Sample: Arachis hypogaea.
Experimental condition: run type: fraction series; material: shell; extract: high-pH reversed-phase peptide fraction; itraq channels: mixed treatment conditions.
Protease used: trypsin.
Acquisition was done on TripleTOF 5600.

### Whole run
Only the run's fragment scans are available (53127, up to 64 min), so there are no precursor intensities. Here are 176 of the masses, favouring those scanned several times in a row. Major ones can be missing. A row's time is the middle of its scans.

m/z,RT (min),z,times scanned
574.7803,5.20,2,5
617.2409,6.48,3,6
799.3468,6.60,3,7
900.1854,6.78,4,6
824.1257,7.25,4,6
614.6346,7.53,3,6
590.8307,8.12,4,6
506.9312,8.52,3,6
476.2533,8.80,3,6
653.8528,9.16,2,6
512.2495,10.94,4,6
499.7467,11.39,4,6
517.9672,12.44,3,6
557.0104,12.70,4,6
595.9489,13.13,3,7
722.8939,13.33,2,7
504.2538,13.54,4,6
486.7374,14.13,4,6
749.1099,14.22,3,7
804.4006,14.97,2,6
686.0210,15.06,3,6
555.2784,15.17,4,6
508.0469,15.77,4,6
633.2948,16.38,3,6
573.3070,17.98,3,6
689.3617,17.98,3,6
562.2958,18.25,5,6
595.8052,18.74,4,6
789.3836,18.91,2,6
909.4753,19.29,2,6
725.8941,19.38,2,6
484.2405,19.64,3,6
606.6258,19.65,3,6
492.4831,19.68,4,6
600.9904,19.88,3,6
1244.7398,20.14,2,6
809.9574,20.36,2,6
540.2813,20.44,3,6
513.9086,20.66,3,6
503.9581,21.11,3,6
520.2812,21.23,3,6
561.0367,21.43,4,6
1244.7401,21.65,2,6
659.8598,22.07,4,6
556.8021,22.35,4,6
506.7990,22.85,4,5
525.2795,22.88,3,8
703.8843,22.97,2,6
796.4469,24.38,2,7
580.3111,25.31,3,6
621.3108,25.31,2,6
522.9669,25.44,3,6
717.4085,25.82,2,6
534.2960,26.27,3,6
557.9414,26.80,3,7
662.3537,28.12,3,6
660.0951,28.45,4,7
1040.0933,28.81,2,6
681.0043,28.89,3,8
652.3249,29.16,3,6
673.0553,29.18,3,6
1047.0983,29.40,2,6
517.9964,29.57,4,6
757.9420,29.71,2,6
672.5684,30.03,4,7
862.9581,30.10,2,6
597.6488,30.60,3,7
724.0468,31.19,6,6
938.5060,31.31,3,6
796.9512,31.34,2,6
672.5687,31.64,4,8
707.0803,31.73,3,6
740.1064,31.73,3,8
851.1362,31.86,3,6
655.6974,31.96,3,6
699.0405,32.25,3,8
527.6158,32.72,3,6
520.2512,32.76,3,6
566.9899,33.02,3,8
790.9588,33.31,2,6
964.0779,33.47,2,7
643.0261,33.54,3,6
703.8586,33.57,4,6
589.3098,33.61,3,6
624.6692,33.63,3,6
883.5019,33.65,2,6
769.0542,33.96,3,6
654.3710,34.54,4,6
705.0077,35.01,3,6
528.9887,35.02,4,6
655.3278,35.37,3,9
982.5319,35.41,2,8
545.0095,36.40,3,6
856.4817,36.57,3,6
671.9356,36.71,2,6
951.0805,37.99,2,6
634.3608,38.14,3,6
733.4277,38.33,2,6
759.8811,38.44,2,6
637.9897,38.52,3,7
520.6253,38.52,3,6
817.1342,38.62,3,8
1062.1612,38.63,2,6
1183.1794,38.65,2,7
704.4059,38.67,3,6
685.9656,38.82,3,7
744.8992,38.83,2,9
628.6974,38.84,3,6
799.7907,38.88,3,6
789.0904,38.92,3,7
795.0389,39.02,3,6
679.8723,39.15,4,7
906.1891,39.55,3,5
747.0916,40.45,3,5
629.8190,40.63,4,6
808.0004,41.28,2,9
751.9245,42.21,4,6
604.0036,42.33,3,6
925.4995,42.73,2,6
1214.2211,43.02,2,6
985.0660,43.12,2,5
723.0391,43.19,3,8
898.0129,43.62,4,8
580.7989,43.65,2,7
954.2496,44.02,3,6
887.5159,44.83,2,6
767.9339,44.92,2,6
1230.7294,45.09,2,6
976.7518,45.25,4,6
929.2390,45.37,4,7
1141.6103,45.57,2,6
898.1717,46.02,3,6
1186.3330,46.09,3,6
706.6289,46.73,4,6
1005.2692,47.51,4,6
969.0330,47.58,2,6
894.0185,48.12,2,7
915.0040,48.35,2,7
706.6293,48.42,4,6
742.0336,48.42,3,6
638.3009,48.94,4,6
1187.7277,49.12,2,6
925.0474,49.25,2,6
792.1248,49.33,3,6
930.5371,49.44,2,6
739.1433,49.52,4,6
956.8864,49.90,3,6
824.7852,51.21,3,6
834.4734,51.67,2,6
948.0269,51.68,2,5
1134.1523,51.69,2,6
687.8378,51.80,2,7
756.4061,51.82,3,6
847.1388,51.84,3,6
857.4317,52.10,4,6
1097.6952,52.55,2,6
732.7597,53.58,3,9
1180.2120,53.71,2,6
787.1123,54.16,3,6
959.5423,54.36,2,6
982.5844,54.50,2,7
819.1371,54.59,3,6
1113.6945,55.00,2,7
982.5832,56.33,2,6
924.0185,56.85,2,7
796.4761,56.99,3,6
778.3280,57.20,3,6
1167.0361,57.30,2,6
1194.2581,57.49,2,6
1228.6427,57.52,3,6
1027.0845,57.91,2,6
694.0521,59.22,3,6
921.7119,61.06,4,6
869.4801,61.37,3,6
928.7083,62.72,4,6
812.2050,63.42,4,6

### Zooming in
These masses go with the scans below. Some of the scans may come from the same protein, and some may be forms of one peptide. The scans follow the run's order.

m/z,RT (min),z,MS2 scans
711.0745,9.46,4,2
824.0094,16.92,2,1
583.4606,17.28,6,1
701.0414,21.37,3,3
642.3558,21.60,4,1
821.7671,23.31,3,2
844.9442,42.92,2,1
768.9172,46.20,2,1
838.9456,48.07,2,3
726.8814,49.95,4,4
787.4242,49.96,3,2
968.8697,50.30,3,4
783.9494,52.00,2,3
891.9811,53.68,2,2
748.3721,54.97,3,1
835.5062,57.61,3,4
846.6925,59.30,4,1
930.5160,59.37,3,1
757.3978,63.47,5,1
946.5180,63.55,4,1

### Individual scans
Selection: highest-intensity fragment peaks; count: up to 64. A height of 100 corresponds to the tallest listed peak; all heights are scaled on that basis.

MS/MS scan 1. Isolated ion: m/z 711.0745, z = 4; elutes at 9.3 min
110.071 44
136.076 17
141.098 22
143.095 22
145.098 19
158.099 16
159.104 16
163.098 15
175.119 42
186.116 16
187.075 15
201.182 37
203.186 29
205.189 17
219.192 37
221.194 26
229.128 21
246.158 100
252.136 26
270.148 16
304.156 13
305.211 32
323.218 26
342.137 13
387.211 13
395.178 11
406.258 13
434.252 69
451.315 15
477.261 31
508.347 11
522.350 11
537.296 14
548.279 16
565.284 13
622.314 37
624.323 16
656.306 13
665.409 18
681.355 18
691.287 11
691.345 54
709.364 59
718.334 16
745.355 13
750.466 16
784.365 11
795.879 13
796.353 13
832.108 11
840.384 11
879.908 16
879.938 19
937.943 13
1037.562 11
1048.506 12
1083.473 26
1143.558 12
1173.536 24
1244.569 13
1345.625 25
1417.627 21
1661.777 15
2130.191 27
Matched peaks: {"175.119": "y1 +R", "246.158": "y2 +A", "718.334": "y6", "745.355": "y14 2+", "795.879": "y15 2+ +T", "1661.777": "y16 +A", "879.908": "y17 2+ +P", "434.252": "b1 +[iTRAQ8plex]-E", "622.314": "b3 +MG", "840.384": "b5 +SM", "1083.473": "b7 +QD", "229.128": "y2-NH3", "691.345": "b4-H2O", "406.258": "a1", "537.296": "a2", "305.211": "whole tag"}
First choice: [iTRAQ8plex]-EMGSMQDPATAGASQSNREEVDAR
Probability: 0.90
Protein: RRM domain-containing protein (Ahy_A03g010582, A0A445DMT5)

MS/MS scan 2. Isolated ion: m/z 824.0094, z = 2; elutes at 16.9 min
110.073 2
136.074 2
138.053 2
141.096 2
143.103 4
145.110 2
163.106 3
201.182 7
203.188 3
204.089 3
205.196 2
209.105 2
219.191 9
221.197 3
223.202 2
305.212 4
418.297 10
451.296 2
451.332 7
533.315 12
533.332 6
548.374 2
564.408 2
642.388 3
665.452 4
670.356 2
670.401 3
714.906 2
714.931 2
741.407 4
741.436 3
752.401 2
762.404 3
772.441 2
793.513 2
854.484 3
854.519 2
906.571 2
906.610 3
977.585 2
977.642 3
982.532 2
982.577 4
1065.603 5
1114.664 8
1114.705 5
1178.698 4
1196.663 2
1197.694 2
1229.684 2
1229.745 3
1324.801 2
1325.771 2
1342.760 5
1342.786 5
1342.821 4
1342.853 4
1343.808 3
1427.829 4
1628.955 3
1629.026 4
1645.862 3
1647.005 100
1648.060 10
Matched peaks: {"451.332": "y1 +K[iTRAQ8plex]", "564.408": "y2 +I", "665.452": "y3 +T", "793.513": "y4 +Q", "906.610": "y5 +L", "977.642": "y6 +A", "1114.705": "y7 +H", "1229.745": "y8 +D", "418.297": "b1 +[iTRAQ8plex]-I", "533.332": "b2 +D", "670.401": "b3 +H", "741.407": "b4 +A", "854.519": "b5 +L", "982.577": "b6 +Q", "1065.603": "b7-H2O", "533.315": "b7-H2O 2+", "1178.698": "b8-H2O", "642.388": "a3", "110.073": "immonium H"}
First choice: [iTRAQ8plex]-IDHALQTIK[iTRAQ8plex]
Probability: 0.99
Protein: Methylenetetrahydrofolate reductase (Ahy_A01g003736, A0A445ETR1)

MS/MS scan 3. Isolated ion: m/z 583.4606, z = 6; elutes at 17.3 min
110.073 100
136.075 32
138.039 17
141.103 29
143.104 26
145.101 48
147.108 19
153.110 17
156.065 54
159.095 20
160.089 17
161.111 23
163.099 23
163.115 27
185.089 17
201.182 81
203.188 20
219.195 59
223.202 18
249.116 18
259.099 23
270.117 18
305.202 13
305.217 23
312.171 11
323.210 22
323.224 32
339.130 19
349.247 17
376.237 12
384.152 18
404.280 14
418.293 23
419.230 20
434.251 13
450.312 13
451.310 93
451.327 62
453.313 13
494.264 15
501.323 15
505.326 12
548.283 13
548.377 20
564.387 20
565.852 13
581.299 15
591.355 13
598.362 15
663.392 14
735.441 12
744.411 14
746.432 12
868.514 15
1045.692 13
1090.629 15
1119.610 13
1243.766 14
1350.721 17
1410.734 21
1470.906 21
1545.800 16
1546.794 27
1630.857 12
Matched peaks: none made
First choice: unknown

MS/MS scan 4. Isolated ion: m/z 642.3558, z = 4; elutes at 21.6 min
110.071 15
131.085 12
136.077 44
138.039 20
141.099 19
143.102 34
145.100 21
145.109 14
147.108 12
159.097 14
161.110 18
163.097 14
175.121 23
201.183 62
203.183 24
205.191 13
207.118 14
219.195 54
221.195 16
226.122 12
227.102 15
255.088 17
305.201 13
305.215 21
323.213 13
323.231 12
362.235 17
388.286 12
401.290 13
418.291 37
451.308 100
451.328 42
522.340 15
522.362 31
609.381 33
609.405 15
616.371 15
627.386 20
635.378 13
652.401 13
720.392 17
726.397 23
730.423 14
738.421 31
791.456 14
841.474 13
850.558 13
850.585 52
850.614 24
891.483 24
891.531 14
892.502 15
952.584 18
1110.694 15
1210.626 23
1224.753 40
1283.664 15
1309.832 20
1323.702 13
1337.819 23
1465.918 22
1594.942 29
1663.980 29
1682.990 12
Matched peaks: {"451.308": "y1 +K[iTRAQ8plex]", "522.362": "y2 +A", "609.381": "y3 +S", "305.201": "y3 2+", "738.421": "y4 +E", "418.291": "b1 +[iTRAQ8plex]-L", "850.585": "b2 +K[iTRAQ8plex]", "1110.694": "b4 +PY", "1224.753": "b6 +GG", "1337.819": "b7 +L", "1465.918": "b8 +Q", "1594.942": "b9 +E", "841.474": "b10 2+ +S", "1663.980": "b10-H2O", "1309.832": "a7", "136.077": "immonium Y"}
First choice: [iTRAQ8plex]-LK[iTRAQ8plex]PYGGLQESFESAK[iTRAQ8plex]
Probability: 0.99
Protein: Protein MOR1 (Ahy_B09g098874, A0A444XT78)

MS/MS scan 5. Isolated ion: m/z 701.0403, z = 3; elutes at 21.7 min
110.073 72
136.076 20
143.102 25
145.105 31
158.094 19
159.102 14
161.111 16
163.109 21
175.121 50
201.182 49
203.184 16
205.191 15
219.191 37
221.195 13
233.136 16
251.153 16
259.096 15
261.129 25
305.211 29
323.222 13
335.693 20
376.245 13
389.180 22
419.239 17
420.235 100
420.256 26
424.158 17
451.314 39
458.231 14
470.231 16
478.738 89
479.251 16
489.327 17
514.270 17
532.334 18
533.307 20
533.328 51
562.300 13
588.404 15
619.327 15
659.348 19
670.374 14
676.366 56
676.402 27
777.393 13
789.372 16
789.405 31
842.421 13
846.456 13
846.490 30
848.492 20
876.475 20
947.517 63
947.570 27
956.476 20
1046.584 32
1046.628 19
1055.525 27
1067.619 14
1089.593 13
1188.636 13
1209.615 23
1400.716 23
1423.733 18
Matched peaks: {"175.121": "y1 +R", "676.366": "y5", "846.490": "y7 +GI", "947.517": "y8 +T", "1046.584": "y9 +V", "420.235": "b1 +[iTRAQ8plex]-D", "533.328": "b2 +I", "670.374": "b3 +H", "335.693": "b3 2+", "956.476": "b6 +GND", "478.738": "b6 2+", "1055.525": "b7 +V", "158.094": "y1-NH3", "562.300": "y4-NH3", "659.348": "y5-NH3", "470.231": "b6-NH3 2+", "619.327": "b9-H2O 2+", "389.180": "internal-PYQ", "110.073": "immonium H", "136.076": "immonium Y", "305.211": "whole tag"}
First choice: [iTRAQ8plex]-DIHGNDVVTGIPYQIR
Probability: 0.99
Protein: Uncharacterized protein (Ahy_B05g074259, A0A444YYC7)

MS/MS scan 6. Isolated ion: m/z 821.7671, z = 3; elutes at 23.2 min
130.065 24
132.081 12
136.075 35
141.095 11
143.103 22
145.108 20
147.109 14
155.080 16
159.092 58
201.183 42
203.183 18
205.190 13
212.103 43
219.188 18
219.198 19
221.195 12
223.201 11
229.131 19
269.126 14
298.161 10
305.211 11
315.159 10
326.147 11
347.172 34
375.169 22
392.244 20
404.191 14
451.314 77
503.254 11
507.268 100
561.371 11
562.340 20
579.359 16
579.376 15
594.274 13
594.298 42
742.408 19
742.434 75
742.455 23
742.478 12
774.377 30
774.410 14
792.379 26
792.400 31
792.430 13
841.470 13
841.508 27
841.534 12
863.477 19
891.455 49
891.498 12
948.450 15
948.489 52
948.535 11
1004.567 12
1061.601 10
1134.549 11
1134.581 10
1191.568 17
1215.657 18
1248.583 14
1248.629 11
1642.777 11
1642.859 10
Matched peaks: {"451.314": "y1 +K[iTRAQ8plex]", "579.376": "y2 +Q", "742.434": "y3 +Y", "841.508": "y4 +V", "1004.567": "y5 +Y", "1061.601": "y6 +G", "1215.657": "y8 +PG", "392.244": "b1 +[iTRAQ8plex]-S", "507.268": "b2 +D", "594.298": "b3 +S", "792.400": "b5 +PT", "891.455": "b6 +V", "948.489": "b7 +G", "1134.581": "b8 +W", "1191.568": "b9 +G", "1248.629": "b10 +G", "562.340": "y2-NH3", "774.377": "b5-H2O", "863.477": "a6", "155.080": "internal-GP", "212.103": "internal-GGP", "136.075": "immonium Y", "159.092": "immonium W", "305.211": "whole tag"}
First choice: [iTRAQ8plex]-SDSPTVGWGGPGGYVYQK[iTRAQ8plex]
Probability: 0.99
Protein: Methylenetetrahydrofolate reductase (Ahy_A01g003736, A0A445ETR1)

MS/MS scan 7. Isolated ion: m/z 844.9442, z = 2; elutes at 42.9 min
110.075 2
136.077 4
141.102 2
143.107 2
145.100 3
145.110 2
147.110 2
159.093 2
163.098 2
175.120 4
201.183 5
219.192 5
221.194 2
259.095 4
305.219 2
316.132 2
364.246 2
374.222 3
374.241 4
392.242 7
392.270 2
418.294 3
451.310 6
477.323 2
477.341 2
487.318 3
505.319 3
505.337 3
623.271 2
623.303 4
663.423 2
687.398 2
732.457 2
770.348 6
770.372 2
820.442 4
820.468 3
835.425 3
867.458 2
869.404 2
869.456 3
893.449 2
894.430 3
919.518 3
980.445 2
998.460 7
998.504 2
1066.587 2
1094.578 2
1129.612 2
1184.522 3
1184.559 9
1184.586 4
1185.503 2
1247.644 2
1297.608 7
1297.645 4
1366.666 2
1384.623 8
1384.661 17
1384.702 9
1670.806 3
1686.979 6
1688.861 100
Matched peaks: {"175.120": "y1 +R", "770.348": "y8", "998.460": "y10 +EV", "1184.559": "y11 +W", "1297.645": "y12 +I", "392.242": "b1 +[iTRAQ8plex]-S", "505.337": "b2 +I", "820.442": "b4 +WE", "919.518": "b5 +V", "1066.587": "b6 +F", "980.445": "y10-H2O", "487.318": "b2-H2O", "364.246": "a1", "477.341": "a2", "663.423": "a3", "1688.861": "precursor", "136.077": "immonium Y", "159.093": "immonium W"}
First choice: [iTRAQ8plex]-SIWEVFGGGGYGR
Probability: 0.99
Protein: Aminoacyl-tRNA synthetase class II (D/K/N) domain-containing protein (Ahy_A09g045952, A0A445BNI7)

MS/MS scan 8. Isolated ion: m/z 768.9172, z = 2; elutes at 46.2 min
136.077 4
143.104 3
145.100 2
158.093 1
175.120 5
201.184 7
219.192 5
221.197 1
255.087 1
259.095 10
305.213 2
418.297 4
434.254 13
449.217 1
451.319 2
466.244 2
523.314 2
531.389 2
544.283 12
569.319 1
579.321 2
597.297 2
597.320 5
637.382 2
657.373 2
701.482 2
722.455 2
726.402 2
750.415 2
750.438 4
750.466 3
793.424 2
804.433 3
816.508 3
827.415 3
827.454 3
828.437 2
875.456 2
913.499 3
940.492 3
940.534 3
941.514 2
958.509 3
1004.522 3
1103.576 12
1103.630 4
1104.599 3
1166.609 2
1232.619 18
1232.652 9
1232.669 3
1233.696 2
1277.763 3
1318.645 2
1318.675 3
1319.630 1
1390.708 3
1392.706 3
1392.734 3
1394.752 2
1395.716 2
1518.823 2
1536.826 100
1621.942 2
Matched peaks: {"175.120": "y1 +R", "466.244": "y4 +SGF", "579.321": "y5 +L", "726.402": "y6 +F", "827.454": "y7 +T", "940.534": "y8 +L", "1103.576": "y9 +Y", "434.254": "b1 +[iTRAQ8plex]-E", "597.320": "b2 +Y", "958.509": "b5 +LTF", "158.093": "y1-NH3", "449.217": "y4-NH3", "793.424": "b4-H2O", "940.492": "b5-H2O", "569.319": "a2", "136.077": "immonium Y", "305.213": "whole tag"}
First choice: [iTRAQ8plex]-EYLTFLSGFR
Probability: 0.99
Protein: PsbP C-terminal domain-containing protein (Ahy_A08g040338, A0A445BYX6)

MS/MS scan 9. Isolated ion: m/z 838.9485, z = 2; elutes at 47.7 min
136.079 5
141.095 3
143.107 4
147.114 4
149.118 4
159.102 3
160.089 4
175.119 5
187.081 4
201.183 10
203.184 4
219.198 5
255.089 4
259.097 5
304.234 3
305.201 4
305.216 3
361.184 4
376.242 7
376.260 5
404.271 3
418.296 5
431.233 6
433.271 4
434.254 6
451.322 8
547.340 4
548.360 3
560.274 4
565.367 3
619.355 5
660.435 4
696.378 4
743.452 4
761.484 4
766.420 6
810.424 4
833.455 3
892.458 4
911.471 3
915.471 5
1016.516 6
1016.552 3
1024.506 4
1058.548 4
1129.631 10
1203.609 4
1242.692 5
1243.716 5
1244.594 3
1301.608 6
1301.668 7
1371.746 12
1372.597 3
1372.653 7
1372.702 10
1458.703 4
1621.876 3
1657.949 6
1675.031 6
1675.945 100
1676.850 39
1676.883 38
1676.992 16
Matched peaks: {"175.119": "y1 +R", "911.471": "y7", "1058.548": "y8 +F", "1244.594": "y9 +W", "1301.608": "y10 +G", "433.271": "b2 +[iTRAQ8plex]-AG", "619.355": "b3 +W", "766.420": "b4 +F", "1676.883": "precursor"}
First choice: [iTRAQ8plex]-AGWFPFSYIER
Probability: 0.90
Protein: SH3 domain-containing protein (Ahy_A03g016343, A0A445E2X0)

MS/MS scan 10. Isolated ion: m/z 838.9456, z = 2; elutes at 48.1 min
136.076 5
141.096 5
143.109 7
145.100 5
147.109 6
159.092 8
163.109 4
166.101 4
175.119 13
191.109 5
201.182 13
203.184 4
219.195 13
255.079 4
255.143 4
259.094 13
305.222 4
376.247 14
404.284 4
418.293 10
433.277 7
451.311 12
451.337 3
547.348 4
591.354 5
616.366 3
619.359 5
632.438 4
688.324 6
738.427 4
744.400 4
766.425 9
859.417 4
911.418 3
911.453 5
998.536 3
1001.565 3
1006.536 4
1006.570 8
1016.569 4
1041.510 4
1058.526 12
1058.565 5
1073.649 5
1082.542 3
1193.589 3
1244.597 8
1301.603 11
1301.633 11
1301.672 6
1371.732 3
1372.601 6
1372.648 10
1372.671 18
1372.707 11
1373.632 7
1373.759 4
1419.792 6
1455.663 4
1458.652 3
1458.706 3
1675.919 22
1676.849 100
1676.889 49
Same precursor as scan 9 and at about the same time. The peaks in common include scan 9's b2, b3, b4, y1, y7, y8, y9 and y10.
Matched peaks: {"175.119": "y1 +R", "911.453": "y7", "1058.526": "y8 +F", "1244.597": "y9 +W", "1301.633": "y10 +G", "376.247": "b1 +[iTRAQ8plex]-A", "433.277": "b2 +G", "619.359": "b3 +W", "766.425": "b4 +F", "1041.510": "y8-NH3", "591.354": "a3", "738.427": "a4", "136.076": "immonium Y", "159.092": "immonium W"}
First choice: [iTRAQ8plex]-AGWFPFSYIER
Probability: 0.99
Protein: SH3 domain-containing protein (Ahy_A03g016343, A0A445E2X0)

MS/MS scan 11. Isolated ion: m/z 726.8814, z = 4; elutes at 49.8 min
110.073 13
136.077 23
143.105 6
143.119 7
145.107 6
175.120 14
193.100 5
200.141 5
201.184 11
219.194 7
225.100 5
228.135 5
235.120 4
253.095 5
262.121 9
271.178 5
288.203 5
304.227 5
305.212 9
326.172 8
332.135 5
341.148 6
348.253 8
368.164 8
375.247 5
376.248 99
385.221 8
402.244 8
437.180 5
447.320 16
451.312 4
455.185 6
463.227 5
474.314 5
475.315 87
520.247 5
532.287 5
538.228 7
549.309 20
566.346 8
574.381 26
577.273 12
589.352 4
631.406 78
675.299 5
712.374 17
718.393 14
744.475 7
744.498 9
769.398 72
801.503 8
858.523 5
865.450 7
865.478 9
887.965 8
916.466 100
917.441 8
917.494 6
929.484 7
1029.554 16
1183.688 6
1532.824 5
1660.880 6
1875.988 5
Matched peaks: {"175.120": "y1 +R", "288.203": "y2 +I", "402.244": "y3 +N", "549.309": "y4 +F", "712.374": "y5 +Y", "769.398": "y6 +G", "916.466": "y7 +F", "1029.554": "y8 +L", "376.248": "b1 +[iTRAQ8plex]-A", "475.315": "b2 +V", "574.381": "b3 +V", "631.406": "b4 +G", "744.498": "b5 +I", "801.503": "b6 +G", "858.523": "b7 +G", "1183.688": "b10 +PLD", "1532.824": "b13 +HPD", "1660.880": "b14 +Q", "887.965": "b15 2+ +N", "1875.988": "b16 +T", "271.178": "y2-NH3", "385.221": "y3-NH3", "532.287": "y4-NH3", "929.484": "b16-H2O 2+", "348.253": "a1", "447.320": "a2", "228.135": "internal-NI", "326.172": "internal-PLD", "455.185": "internal-PDQN", "463.227": "internal-PLDH", "110.073": "immonium H", "136.077": "immonium Y", "305.212": "whole tag"}
First choice: [iTRAQ8plex]-AVVGIGGPLDHPDQNTLFGYFNIR
Probability: 0.99
Protein: Uncharacterized protein (Ahy_B05g074259, A0A444YYC7)

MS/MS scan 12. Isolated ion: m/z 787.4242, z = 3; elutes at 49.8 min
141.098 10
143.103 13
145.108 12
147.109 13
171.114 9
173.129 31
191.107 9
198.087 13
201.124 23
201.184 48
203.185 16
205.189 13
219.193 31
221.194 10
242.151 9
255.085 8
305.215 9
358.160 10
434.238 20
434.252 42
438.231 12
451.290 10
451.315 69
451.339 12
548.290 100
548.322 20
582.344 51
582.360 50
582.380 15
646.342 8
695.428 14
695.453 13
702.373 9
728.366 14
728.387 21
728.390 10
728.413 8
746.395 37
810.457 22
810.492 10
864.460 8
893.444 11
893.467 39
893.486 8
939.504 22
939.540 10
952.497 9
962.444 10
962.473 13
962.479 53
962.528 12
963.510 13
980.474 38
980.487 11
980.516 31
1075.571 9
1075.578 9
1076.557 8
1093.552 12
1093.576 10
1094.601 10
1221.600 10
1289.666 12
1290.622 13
Matched peaks: {"451.315": "y1 +K[iTRAQ8plex]", "582.360": "y2 +M", "695.453": "y3 +I", "810.457": "y4 +D", "939.504": "y5 +E", "434.252": "b1 +[iTRAQ8plex]-E", "548.290": "b2 +N", "746.395": "b4 +PT", "893.467": "b5 +F", "980.487": "b6 +S", "1093.576": "b7 +L", "728.387": "b4-H2O", "962.479": "b6-H2O", "1075.571": "b7-H2O", "1076.557": "b7-NH3", "952.497": "a6", "201.124": "internal-SL", "242.151": "internal-LQ", "358.160": "internal-IED"}
First choice: [iTRAQ8plex]-ENPTFSLQSIEDIMK[iTRAQ8plex]
Probability: 0.99
Protein: non-specific serine/threonine protein kinase (Ahy_B04g069240, A0A444ZC10)

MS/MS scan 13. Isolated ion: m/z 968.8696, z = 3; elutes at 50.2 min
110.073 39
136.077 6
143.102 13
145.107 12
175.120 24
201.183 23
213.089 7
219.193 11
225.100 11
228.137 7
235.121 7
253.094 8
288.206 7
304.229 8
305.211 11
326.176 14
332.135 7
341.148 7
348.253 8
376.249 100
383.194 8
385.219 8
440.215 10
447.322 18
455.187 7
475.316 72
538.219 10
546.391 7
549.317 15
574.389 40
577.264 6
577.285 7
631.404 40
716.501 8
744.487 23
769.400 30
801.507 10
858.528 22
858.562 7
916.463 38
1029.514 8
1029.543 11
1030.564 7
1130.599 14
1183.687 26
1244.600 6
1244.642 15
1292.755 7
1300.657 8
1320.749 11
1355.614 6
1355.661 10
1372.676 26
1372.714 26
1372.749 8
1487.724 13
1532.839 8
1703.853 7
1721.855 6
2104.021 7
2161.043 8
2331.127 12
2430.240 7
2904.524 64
Same neutral mass as scan 11, at another charge and at about the same time. Recurring here: scan 11's b10, b13, y1, y2, y4, y6, y7 and y8.
Matched peaks: {"175.120": "y1 +R", "288.206": "y2 +I", "549.317": "y4 +FN", "769.400": "y6 +GY", "916.463": "y7 +F", "1029.543": "y8 +L", "1130.599": "y9 +T", "1244.642": "y10 +N", "1372.714": "y11 +Q", "1487.724": "y12 +D", "1721.855": "y14 +HP", "2104.021": "y18", "2161.043": "y19 +G", "2331.127": "y21 +GI", "2430.240": "y22 +V", "376.249": "b1 +[iTRAQ8plex]-A", "475.316": "b2 +V", "574.389": "b3 +V", "631.404": "b4 +G", "744.487": "b5 +I", "801.507": "b6 +G", "858.528": "b7 +G", "1183.687": "b10 +PLD", "1320.749": "b11 +H", "1532.839": "b13 +PD", "385.219": "y3-NH3", "1355.661": "y11-NH3", "1703.853": "y14-H2O", "1300.657": "b22-NH3 2+", "348.253": "a1", "447.322": "a2", "546.391": "a3", "716.501": "a5", "1292.755": "a11", "2904.524": "precursor", "225.100": "internal-DH-CO", "253.094": "internal-DH", "383.194": "internal-GPLD", "455.187": "internal-PDQN", "110.073": "immonium H", "136.077": "immonium Y", "305.211": "whole tag"}
First choice: [iTRAQ8plex]-AVVGIGGPLDHPDQNTLFGYFNIR
Probability: 0.99
Protein: Uncharacterized protein (Ahy_B05g074259, A0A444YYC7)

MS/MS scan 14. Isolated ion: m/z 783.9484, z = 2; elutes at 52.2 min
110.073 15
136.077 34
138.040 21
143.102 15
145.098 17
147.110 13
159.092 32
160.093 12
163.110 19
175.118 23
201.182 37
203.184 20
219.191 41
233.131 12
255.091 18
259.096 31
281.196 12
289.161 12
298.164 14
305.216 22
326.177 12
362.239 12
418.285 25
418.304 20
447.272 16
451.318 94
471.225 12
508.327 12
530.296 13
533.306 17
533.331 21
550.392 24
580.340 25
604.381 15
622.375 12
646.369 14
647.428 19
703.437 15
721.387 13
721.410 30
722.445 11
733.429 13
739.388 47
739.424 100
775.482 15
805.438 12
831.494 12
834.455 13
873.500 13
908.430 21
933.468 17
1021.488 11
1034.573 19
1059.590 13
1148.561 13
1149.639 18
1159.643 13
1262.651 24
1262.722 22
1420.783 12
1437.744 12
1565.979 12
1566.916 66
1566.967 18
Matched peaks: {"175.118": "y1 +R", "733.429": "y6", "1034.573": "y9 +VAM", "418.304": "b1 +[iTRAQ8plex]-L", "533.331": "b2 +D", "703.437": "b4 +VA", "834.455": "b5 +M", "1262.651": "b9-NH3"}
First choice: [iTRAQ8plex]-LDVAMFNAILR
Probability: 0.90
Protein: C2 NT-type domain-containing protein (Ahy_A09g043379, A0A445BI39)

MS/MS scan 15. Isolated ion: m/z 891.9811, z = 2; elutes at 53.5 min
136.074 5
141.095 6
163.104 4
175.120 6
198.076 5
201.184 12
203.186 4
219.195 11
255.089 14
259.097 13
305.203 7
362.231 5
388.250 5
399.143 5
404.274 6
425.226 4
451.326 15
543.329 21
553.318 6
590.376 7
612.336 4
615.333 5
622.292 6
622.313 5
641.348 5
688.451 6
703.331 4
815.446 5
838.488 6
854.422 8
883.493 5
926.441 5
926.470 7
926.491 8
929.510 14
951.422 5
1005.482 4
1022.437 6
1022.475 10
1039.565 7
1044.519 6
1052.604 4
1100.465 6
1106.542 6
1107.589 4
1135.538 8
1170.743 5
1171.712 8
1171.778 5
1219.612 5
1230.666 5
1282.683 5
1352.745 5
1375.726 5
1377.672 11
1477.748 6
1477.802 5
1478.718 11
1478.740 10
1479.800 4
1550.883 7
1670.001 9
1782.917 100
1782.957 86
Matched peaks: {"175.120": "y1 +R", "543.329": "y5", "929.510": "y9", "1044.519": "y10 +D", "1377.672": "y12 +FW", "553.318": "b2 +[iTRAQ8plex]-TF", "854.422": "b4 +WD", "1107.589": "b7-H2O", "1782.917": "precursor"}
First choice: [iTRAQ8plex]-TFWDALSDAISPR
Probability: 0.90
Protein: Chalcone-flavonone isomerase family protein (Ahy_B08g091933, A0A444Y2X5)

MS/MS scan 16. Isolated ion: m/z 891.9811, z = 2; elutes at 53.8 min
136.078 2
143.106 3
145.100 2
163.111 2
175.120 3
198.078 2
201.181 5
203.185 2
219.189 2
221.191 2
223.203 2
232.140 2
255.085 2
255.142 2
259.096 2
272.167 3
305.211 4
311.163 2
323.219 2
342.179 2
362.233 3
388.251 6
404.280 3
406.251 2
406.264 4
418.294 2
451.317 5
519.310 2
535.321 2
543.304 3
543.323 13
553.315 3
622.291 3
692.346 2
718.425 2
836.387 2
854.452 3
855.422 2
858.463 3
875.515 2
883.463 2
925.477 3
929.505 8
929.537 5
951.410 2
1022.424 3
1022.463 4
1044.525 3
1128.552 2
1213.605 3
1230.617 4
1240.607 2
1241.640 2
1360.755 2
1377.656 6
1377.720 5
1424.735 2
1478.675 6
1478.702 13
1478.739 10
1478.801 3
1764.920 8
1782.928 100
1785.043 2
Same precursor as scan 15 and at about the same time. Recurring here: scan 15's y1, y5, y9, y10 and y12.
Matched peaks: {"175.120": "y1 +R", "272.167": "y2 +P", "543.323": "y5 +AIS", "858.463": "y8 +LSD", "929.505": "y9 +A", "1044.525": "y10 +D", "1230.617": "y11 +W", "1377.656": "y12 +F", "406.264": "b1 +[iTRAQ8plex]-T", "925.477": "b5", "1240.607": "b8 +LSD", "1424.735": "b10 +AI", "255.142": "y2-NH3", "342.179": "y3-NH3", "1213.605": "y11-NH3", "535.321": "b2-H2O", "883.463": "precursor-NH3 2+", "1782.928": "precursor", "305.211": "whole tag"}
First choice: [iTRAQ8plex]-TFWDALSDAISPR
Probability: 0.99
Protein: Chalcone-flavonone isomerase family protein (Ahy_B08g091933, A0A444Y2X5)

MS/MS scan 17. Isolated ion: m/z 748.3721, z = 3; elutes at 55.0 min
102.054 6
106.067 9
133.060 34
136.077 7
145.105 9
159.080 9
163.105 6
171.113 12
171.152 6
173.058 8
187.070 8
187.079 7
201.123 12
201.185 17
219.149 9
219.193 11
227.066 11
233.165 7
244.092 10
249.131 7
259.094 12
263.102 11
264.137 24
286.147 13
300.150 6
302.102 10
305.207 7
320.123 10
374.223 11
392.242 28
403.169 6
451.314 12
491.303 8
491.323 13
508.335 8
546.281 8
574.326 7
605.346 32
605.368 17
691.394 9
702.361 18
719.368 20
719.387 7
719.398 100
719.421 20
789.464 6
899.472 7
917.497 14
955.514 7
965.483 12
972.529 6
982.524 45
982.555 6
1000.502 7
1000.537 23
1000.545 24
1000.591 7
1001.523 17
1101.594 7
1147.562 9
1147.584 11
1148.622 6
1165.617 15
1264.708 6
Matched peaks: {"133.060": "y1 +N", "392.242": "b1 +[iTRAQ8plex]-S", "605.346": "b3 +VN", "719.398": "b4 +N", "917.497": "b6 +PT", "1165.617": "b8 +TF", "1264.708": "b9 +V", "244.092": "y2-H2O", "302.102": "y3-NH3", "702.361": "b4-NH3", "899.472": "b6-H2O", "1000.537": "b7-H2O", "1001.523": "b7-NH3", "1147.584": "b8-H2O", "320.123": "internal-FDG", "102.054": "immonium E"}
First choice: [iTRAQ8plex]-SVNNPTTFVVADLFDGEN
Probability: 0.90
Protein: NADP-dependent oxidoreductase domain-containing protein (Ahy_A03g012075, A0A445DSH0)

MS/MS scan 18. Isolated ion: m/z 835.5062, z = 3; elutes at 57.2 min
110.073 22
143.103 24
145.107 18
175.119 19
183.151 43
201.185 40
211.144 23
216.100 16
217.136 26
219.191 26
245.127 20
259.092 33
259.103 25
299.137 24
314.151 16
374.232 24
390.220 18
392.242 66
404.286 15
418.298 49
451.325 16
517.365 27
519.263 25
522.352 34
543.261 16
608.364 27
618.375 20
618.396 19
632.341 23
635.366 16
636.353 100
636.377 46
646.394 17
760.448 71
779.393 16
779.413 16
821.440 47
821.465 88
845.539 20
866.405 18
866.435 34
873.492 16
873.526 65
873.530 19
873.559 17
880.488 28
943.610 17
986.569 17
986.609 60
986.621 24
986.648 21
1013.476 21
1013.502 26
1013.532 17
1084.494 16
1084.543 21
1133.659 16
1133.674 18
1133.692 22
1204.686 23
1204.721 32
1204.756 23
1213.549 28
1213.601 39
Matched peaks: {"451.325": "y1 +K[iTRAQ8plex]", "522.352": "y2 +A", "821.465": "y5 +PSD", "418.298": "b1 +[iTRAQ8plex]-L", "517.365": "b2 +V", "760.448": "b4 +EN", "873.530": "b5 +I", "986.621": "b6 +L", "1133.692": "b7 +F", "1204.721": "b8 +A", "845.539": "a5"}
First choice: [iTRAQ8plex]-LVENILFAPILGVPSDAK[iTRAQ8plex]
Probability: 0.99
Protein: glutathione transferase (Ahy_B10g101457, A0A444WZJ4)

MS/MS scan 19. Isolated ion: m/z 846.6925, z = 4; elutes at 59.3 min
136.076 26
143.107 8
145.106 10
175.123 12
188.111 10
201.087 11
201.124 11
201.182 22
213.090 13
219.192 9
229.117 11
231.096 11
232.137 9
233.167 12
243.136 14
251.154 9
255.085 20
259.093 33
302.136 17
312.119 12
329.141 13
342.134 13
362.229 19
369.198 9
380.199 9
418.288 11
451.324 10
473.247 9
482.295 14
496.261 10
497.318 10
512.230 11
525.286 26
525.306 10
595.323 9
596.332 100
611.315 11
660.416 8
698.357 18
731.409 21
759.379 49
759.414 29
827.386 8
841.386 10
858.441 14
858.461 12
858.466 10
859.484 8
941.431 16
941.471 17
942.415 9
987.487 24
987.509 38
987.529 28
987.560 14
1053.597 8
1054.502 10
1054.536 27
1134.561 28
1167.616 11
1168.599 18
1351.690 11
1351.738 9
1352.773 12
Matched peaks: {"232.137": "y2 +GR", "369.198": "y3 +H", "611.315": "y5 +EL", "698.357": "y6 +S", "827.386": "y7 +E", "941.431": "y8 +N", "1054.536": "y9 +L", "1167.616": "y10 +L", "1351.738": "y12 +AL", "362.229": "b1 +[iTRAQ8plex]-G", "525.306": "b2 +Y", "596.332": "b3 +A", "858.466": "b5 +YV", "987.509": "b6 +E", "1134.561": "b7 +F", "136.076": "immonium Y"}
First choice: [iTRAQ8plex]-GYAYVEFLEVEAVQEALLLNESELHGR picked at isotope +1
Probability: 0.90
Next best: [iTRAQ8plex]-GYAYVEFLEVEAVQ[Deamidated]EALLLNESELHGR 0.10
Protein: RRM domain-containing protein (Ahy_A03g010582, A0A445DMT5)

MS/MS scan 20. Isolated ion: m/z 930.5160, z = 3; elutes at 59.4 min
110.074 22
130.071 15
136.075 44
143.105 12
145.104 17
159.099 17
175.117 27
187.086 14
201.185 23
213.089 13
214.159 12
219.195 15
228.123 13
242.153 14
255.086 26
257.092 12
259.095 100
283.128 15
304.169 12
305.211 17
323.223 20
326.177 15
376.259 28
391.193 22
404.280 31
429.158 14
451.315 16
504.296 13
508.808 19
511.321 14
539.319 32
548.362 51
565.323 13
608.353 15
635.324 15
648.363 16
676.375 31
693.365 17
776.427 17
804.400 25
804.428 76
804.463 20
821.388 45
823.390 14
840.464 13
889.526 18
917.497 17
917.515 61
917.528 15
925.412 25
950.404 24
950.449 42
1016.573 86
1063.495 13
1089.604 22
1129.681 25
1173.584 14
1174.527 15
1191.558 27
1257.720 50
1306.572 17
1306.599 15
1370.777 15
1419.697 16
Matched peaks: {"175.117": "y1 +R", "391.193": "y3 +SE", "635.324": "y5 +MI", "821.388": "y7 +GE", "1063.495": "y9 +LE", "1191.558": "y10 +Q", "1306.599": "y11 +D", "1419.697": "y12 +L", "539.319": "b2 +[iTRAQ8plex]-AY", "676.375": "b3 +H", "804.428": "b4 +Q", "917.515": "b5 +I", "1016.573": "b6 +V", "1129.681": "b7 +L", "1257.720": "b8 +Q", "1174.527": "y10-NH3", "511.321": "a2", "889.526": "a5", "110.074": "immonium H", "136.075": "immonium Y", "305.211": "whole tag"}
First choice: [iTRAQ8plex]-AYHQIVLQILDQLEGEMISER
Probability: 0.99
Protein: SH3 domain-containing protein (Ahy_A03g016343, A0A445E2X0)

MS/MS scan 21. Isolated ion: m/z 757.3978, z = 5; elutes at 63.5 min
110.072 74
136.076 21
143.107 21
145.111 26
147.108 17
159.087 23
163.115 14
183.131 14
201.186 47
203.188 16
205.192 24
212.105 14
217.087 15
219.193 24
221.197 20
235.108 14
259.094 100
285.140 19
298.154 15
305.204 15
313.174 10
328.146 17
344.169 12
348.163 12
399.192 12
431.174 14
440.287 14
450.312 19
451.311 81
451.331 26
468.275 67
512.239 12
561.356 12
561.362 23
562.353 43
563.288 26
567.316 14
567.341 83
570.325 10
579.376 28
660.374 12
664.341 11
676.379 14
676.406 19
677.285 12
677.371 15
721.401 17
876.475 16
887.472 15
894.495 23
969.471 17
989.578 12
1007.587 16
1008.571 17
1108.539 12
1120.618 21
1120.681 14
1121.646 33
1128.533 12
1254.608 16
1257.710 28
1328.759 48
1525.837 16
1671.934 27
Matched peaks: {"451.311": "y1 +K[iTRAQ8plex]", "579.376": "y2 +Q", "468.275": "b1 +[iTRAQ8plex]-Y", "567.341": "b2 +V", "894.495": "b5 +PET", "1007.587": "b6 +L", "1257.710": "b8 +IH", "1328.759": "b9 +A", "1671.934": "b12 +LTE", "876.475": "b21 3+", "562.353": "y2-NH3", "1254.608": "y20-H2O 2+", "989.578": "b6-H2O", "440.287": "a1", "110.072": "immonium H", "136.076": "immonium Y"}
First choice: [iTRAQ8plex]-YVPETLIHALTELEAAFHSLSADEDFQK[iTRAQ8plex]
Probability: 0.90
Protein: Tryptophan synthase (Ahy_B01g051495, A0A445ALZ9)

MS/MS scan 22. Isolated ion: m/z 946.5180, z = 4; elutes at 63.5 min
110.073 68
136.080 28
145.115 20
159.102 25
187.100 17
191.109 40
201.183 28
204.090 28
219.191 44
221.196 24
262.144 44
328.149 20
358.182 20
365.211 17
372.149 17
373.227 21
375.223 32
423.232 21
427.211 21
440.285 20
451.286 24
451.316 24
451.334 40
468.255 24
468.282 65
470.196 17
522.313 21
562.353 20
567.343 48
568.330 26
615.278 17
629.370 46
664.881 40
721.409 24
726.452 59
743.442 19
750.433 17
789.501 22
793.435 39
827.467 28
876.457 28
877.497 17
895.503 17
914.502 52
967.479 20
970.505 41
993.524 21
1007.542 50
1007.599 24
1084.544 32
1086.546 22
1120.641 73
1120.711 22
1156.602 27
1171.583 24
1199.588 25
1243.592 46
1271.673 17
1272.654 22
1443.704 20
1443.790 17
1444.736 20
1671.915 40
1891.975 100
The same neutral mass as scan 21, in a different charge state and at about the same time. Shared peaks include scan 21's b1, b2, b12, b21 3+ and y1.
Matched peaks: {"451.316": "y1 +K[iTRAQ8plex]", "726.452": "y3 +FQ", "970.505": "y5 +ED", "1243.592": "y8 +SAD", "1443.704": "y10 +SL", "1171.583": "y18 2+", "468.282": "b1 +[iTRAQ8plex]-Y", "567.343": "b2 +V", "793.435": "b4 +PE", "1120.641": "b7 +TLI", "629.370": "b8 2+ +H", "664.881": "b9 2+ +A", "721.409": "b10 2+ +L", "1671.915": "b12 +TE", "876.457": "b21 3+", "562.353": "y2-NH3", "827.467": "b12-H2O 2+", "440.285": "a1", "1891.975": "precursor 2+", "328.149": "internal-PET", "423.232": "internal-HALT", "110.073": "immonium H"}
First choice: [iTRAQ8plex]-YVPETLIHALTELEAAFHSLSADEDFQK[iTRAQ8plex]
Probability: 0.99
Protein: Tryptophan synthase (Ahy_B01g051495, A0A445ALZ9)

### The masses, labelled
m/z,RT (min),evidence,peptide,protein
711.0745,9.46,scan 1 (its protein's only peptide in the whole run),[iTRAQ8plex]-EMGSMQDPATAGASQSNREEVDAR,RRM domain-containing protein (A0A445DMT5) (rests on one peptide)
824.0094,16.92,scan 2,[iTRAQ8plex]-IDHALQTIK[iTRAQ8plex],Methylenetetrahydrofolate reductase (A0A445ETR1)
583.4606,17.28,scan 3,unassigned,-
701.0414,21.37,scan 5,[iTRAQ8plex]-DIHGNDVVTGIPYQIR,Uncharacterized protein (A0A444YYC7)
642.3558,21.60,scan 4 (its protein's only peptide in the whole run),[iTRAQ8plex]-LK[iTRAQ8plex]PYGGLQESFESAK[iTRAQ8plex],Protein MOR1 (A0A444XT78) (rests on one peptide)
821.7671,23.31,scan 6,[iTRAQ8plex]-SDSPTVGWGGPGGYVYQK[iTRAQ8plex],Methylenetetrahydrofolate reductase (A0A445ETR1)
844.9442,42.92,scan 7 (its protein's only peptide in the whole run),[iTRAQ8plex]-SIWEVFGGGGYGR,Aminoacyl-tRNA synthetase class II (D/K/N) domain-containing protein (A0A445BNI7) (rests on one peptide)
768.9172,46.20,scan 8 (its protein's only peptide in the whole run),[iTRAQ8plex]-EYLTFLSGFR,PsbP C-terminal domain-containing protein (A0A445BYX6) (rests on one peptide)
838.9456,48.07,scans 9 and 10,[iTRAQ8plex]-AGWFPFSYIER,SH3 domain-containing protein (A0A445E2X0)
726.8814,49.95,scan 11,[iTRAQ8plex]-AVVGIGGPLDHPDQNTLFGYFNIR,Uncharacterized protein (A0A444YYC7)
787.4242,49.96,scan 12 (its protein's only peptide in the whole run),[iTRAQ8plex]-ENPTFSLQSIEDIMK[iTRAQ8plex],non-specific serine/threonine protein kinase (A0A444ZC10) (rests on one peptide)
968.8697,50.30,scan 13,[iTRAQ8plex]-AVVGIGGPLDHPDQNTLFGYFNIR,Uncharacterized protein (A0A444YYC7)
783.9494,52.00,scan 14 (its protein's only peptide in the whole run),[iTRAQ8plex]-LDVAMFNAILR,C2 NT-type domain-containing protein (A0A445BI39) (rests on one peptide)
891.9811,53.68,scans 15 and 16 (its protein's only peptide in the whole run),[iTRAQ8plex]-TFWDALSDAISPR,Chalcone-flavonone isomerase family protein (A0A444Y2X5) (rests on one peptide)
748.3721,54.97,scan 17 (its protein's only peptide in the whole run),[iTRAQ8plex]-SVNNPTTFVVADLFDGEN,NADP-dependent oxidoreductase domain-containing protein (A0A445DSH0) (rests on one peptide)
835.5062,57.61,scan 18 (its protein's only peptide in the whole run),[iTRAQ8plex]-LVENILFAPILGVPSDAK[iTRAQ8plex],glutathione transferase (A0A444WZJ4) (rests on one peptide)
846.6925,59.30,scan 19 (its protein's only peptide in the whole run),[iTRAQ8plex]-GYAYVEFLEVEAVQEALLLNESELHGR picked at isotope +1,RRM domain-containing protein (A0A445DMT5) (rests on one peptide)
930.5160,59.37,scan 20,[iTRAQ8plex]-AYHQIVLQILDQLEGEMISER,SH3 domain-containing protein (A0A445E2X0)
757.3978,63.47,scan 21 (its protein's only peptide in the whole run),[iTRAQ8plex]-YVPETLIHALTELEAAFHSLSADEDFQK[iTRAQ8plex],Tryptophan synthase (A0A445ALZ9) (rests on one peptide)
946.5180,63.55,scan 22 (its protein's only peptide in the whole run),[iTRAQ8plex]-YVPETLIHALTELEAAFHSLSADEDFQK[iTRAQ8plex],Tryptophan synthase (A0A445ALZ9) (rests on one peptide)

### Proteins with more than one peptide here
- Scans 1 and 19: 2 peptides of RRM domain-containing protein (Ahy_A03g010582, A0A445DMT5). These scans cover residues 45-68 and 109-135 of its 196 residues.
- Scans 2 and 6: 2 peptides of Methylenetetrahydrofolate reductase (Ahy_A01g003736, A0A445ETR1). These scans cover residues 94-102 and 452-469 of its 596 residues.
- Scans 5, 11 and 13: 2 peptides of Uncharacterized protein (Ahy_B05g074259, A0A444YYC7). These scans cover residues 34-49 and 140-163 of its 231 residues.
- Scans 9, 10 and 20: 2 peptides of SH3 domain-containing protein (Ahy_A03g016343, A0A445E2X0). These scans cover residues 238-258 and 346-356 of its 369 residues.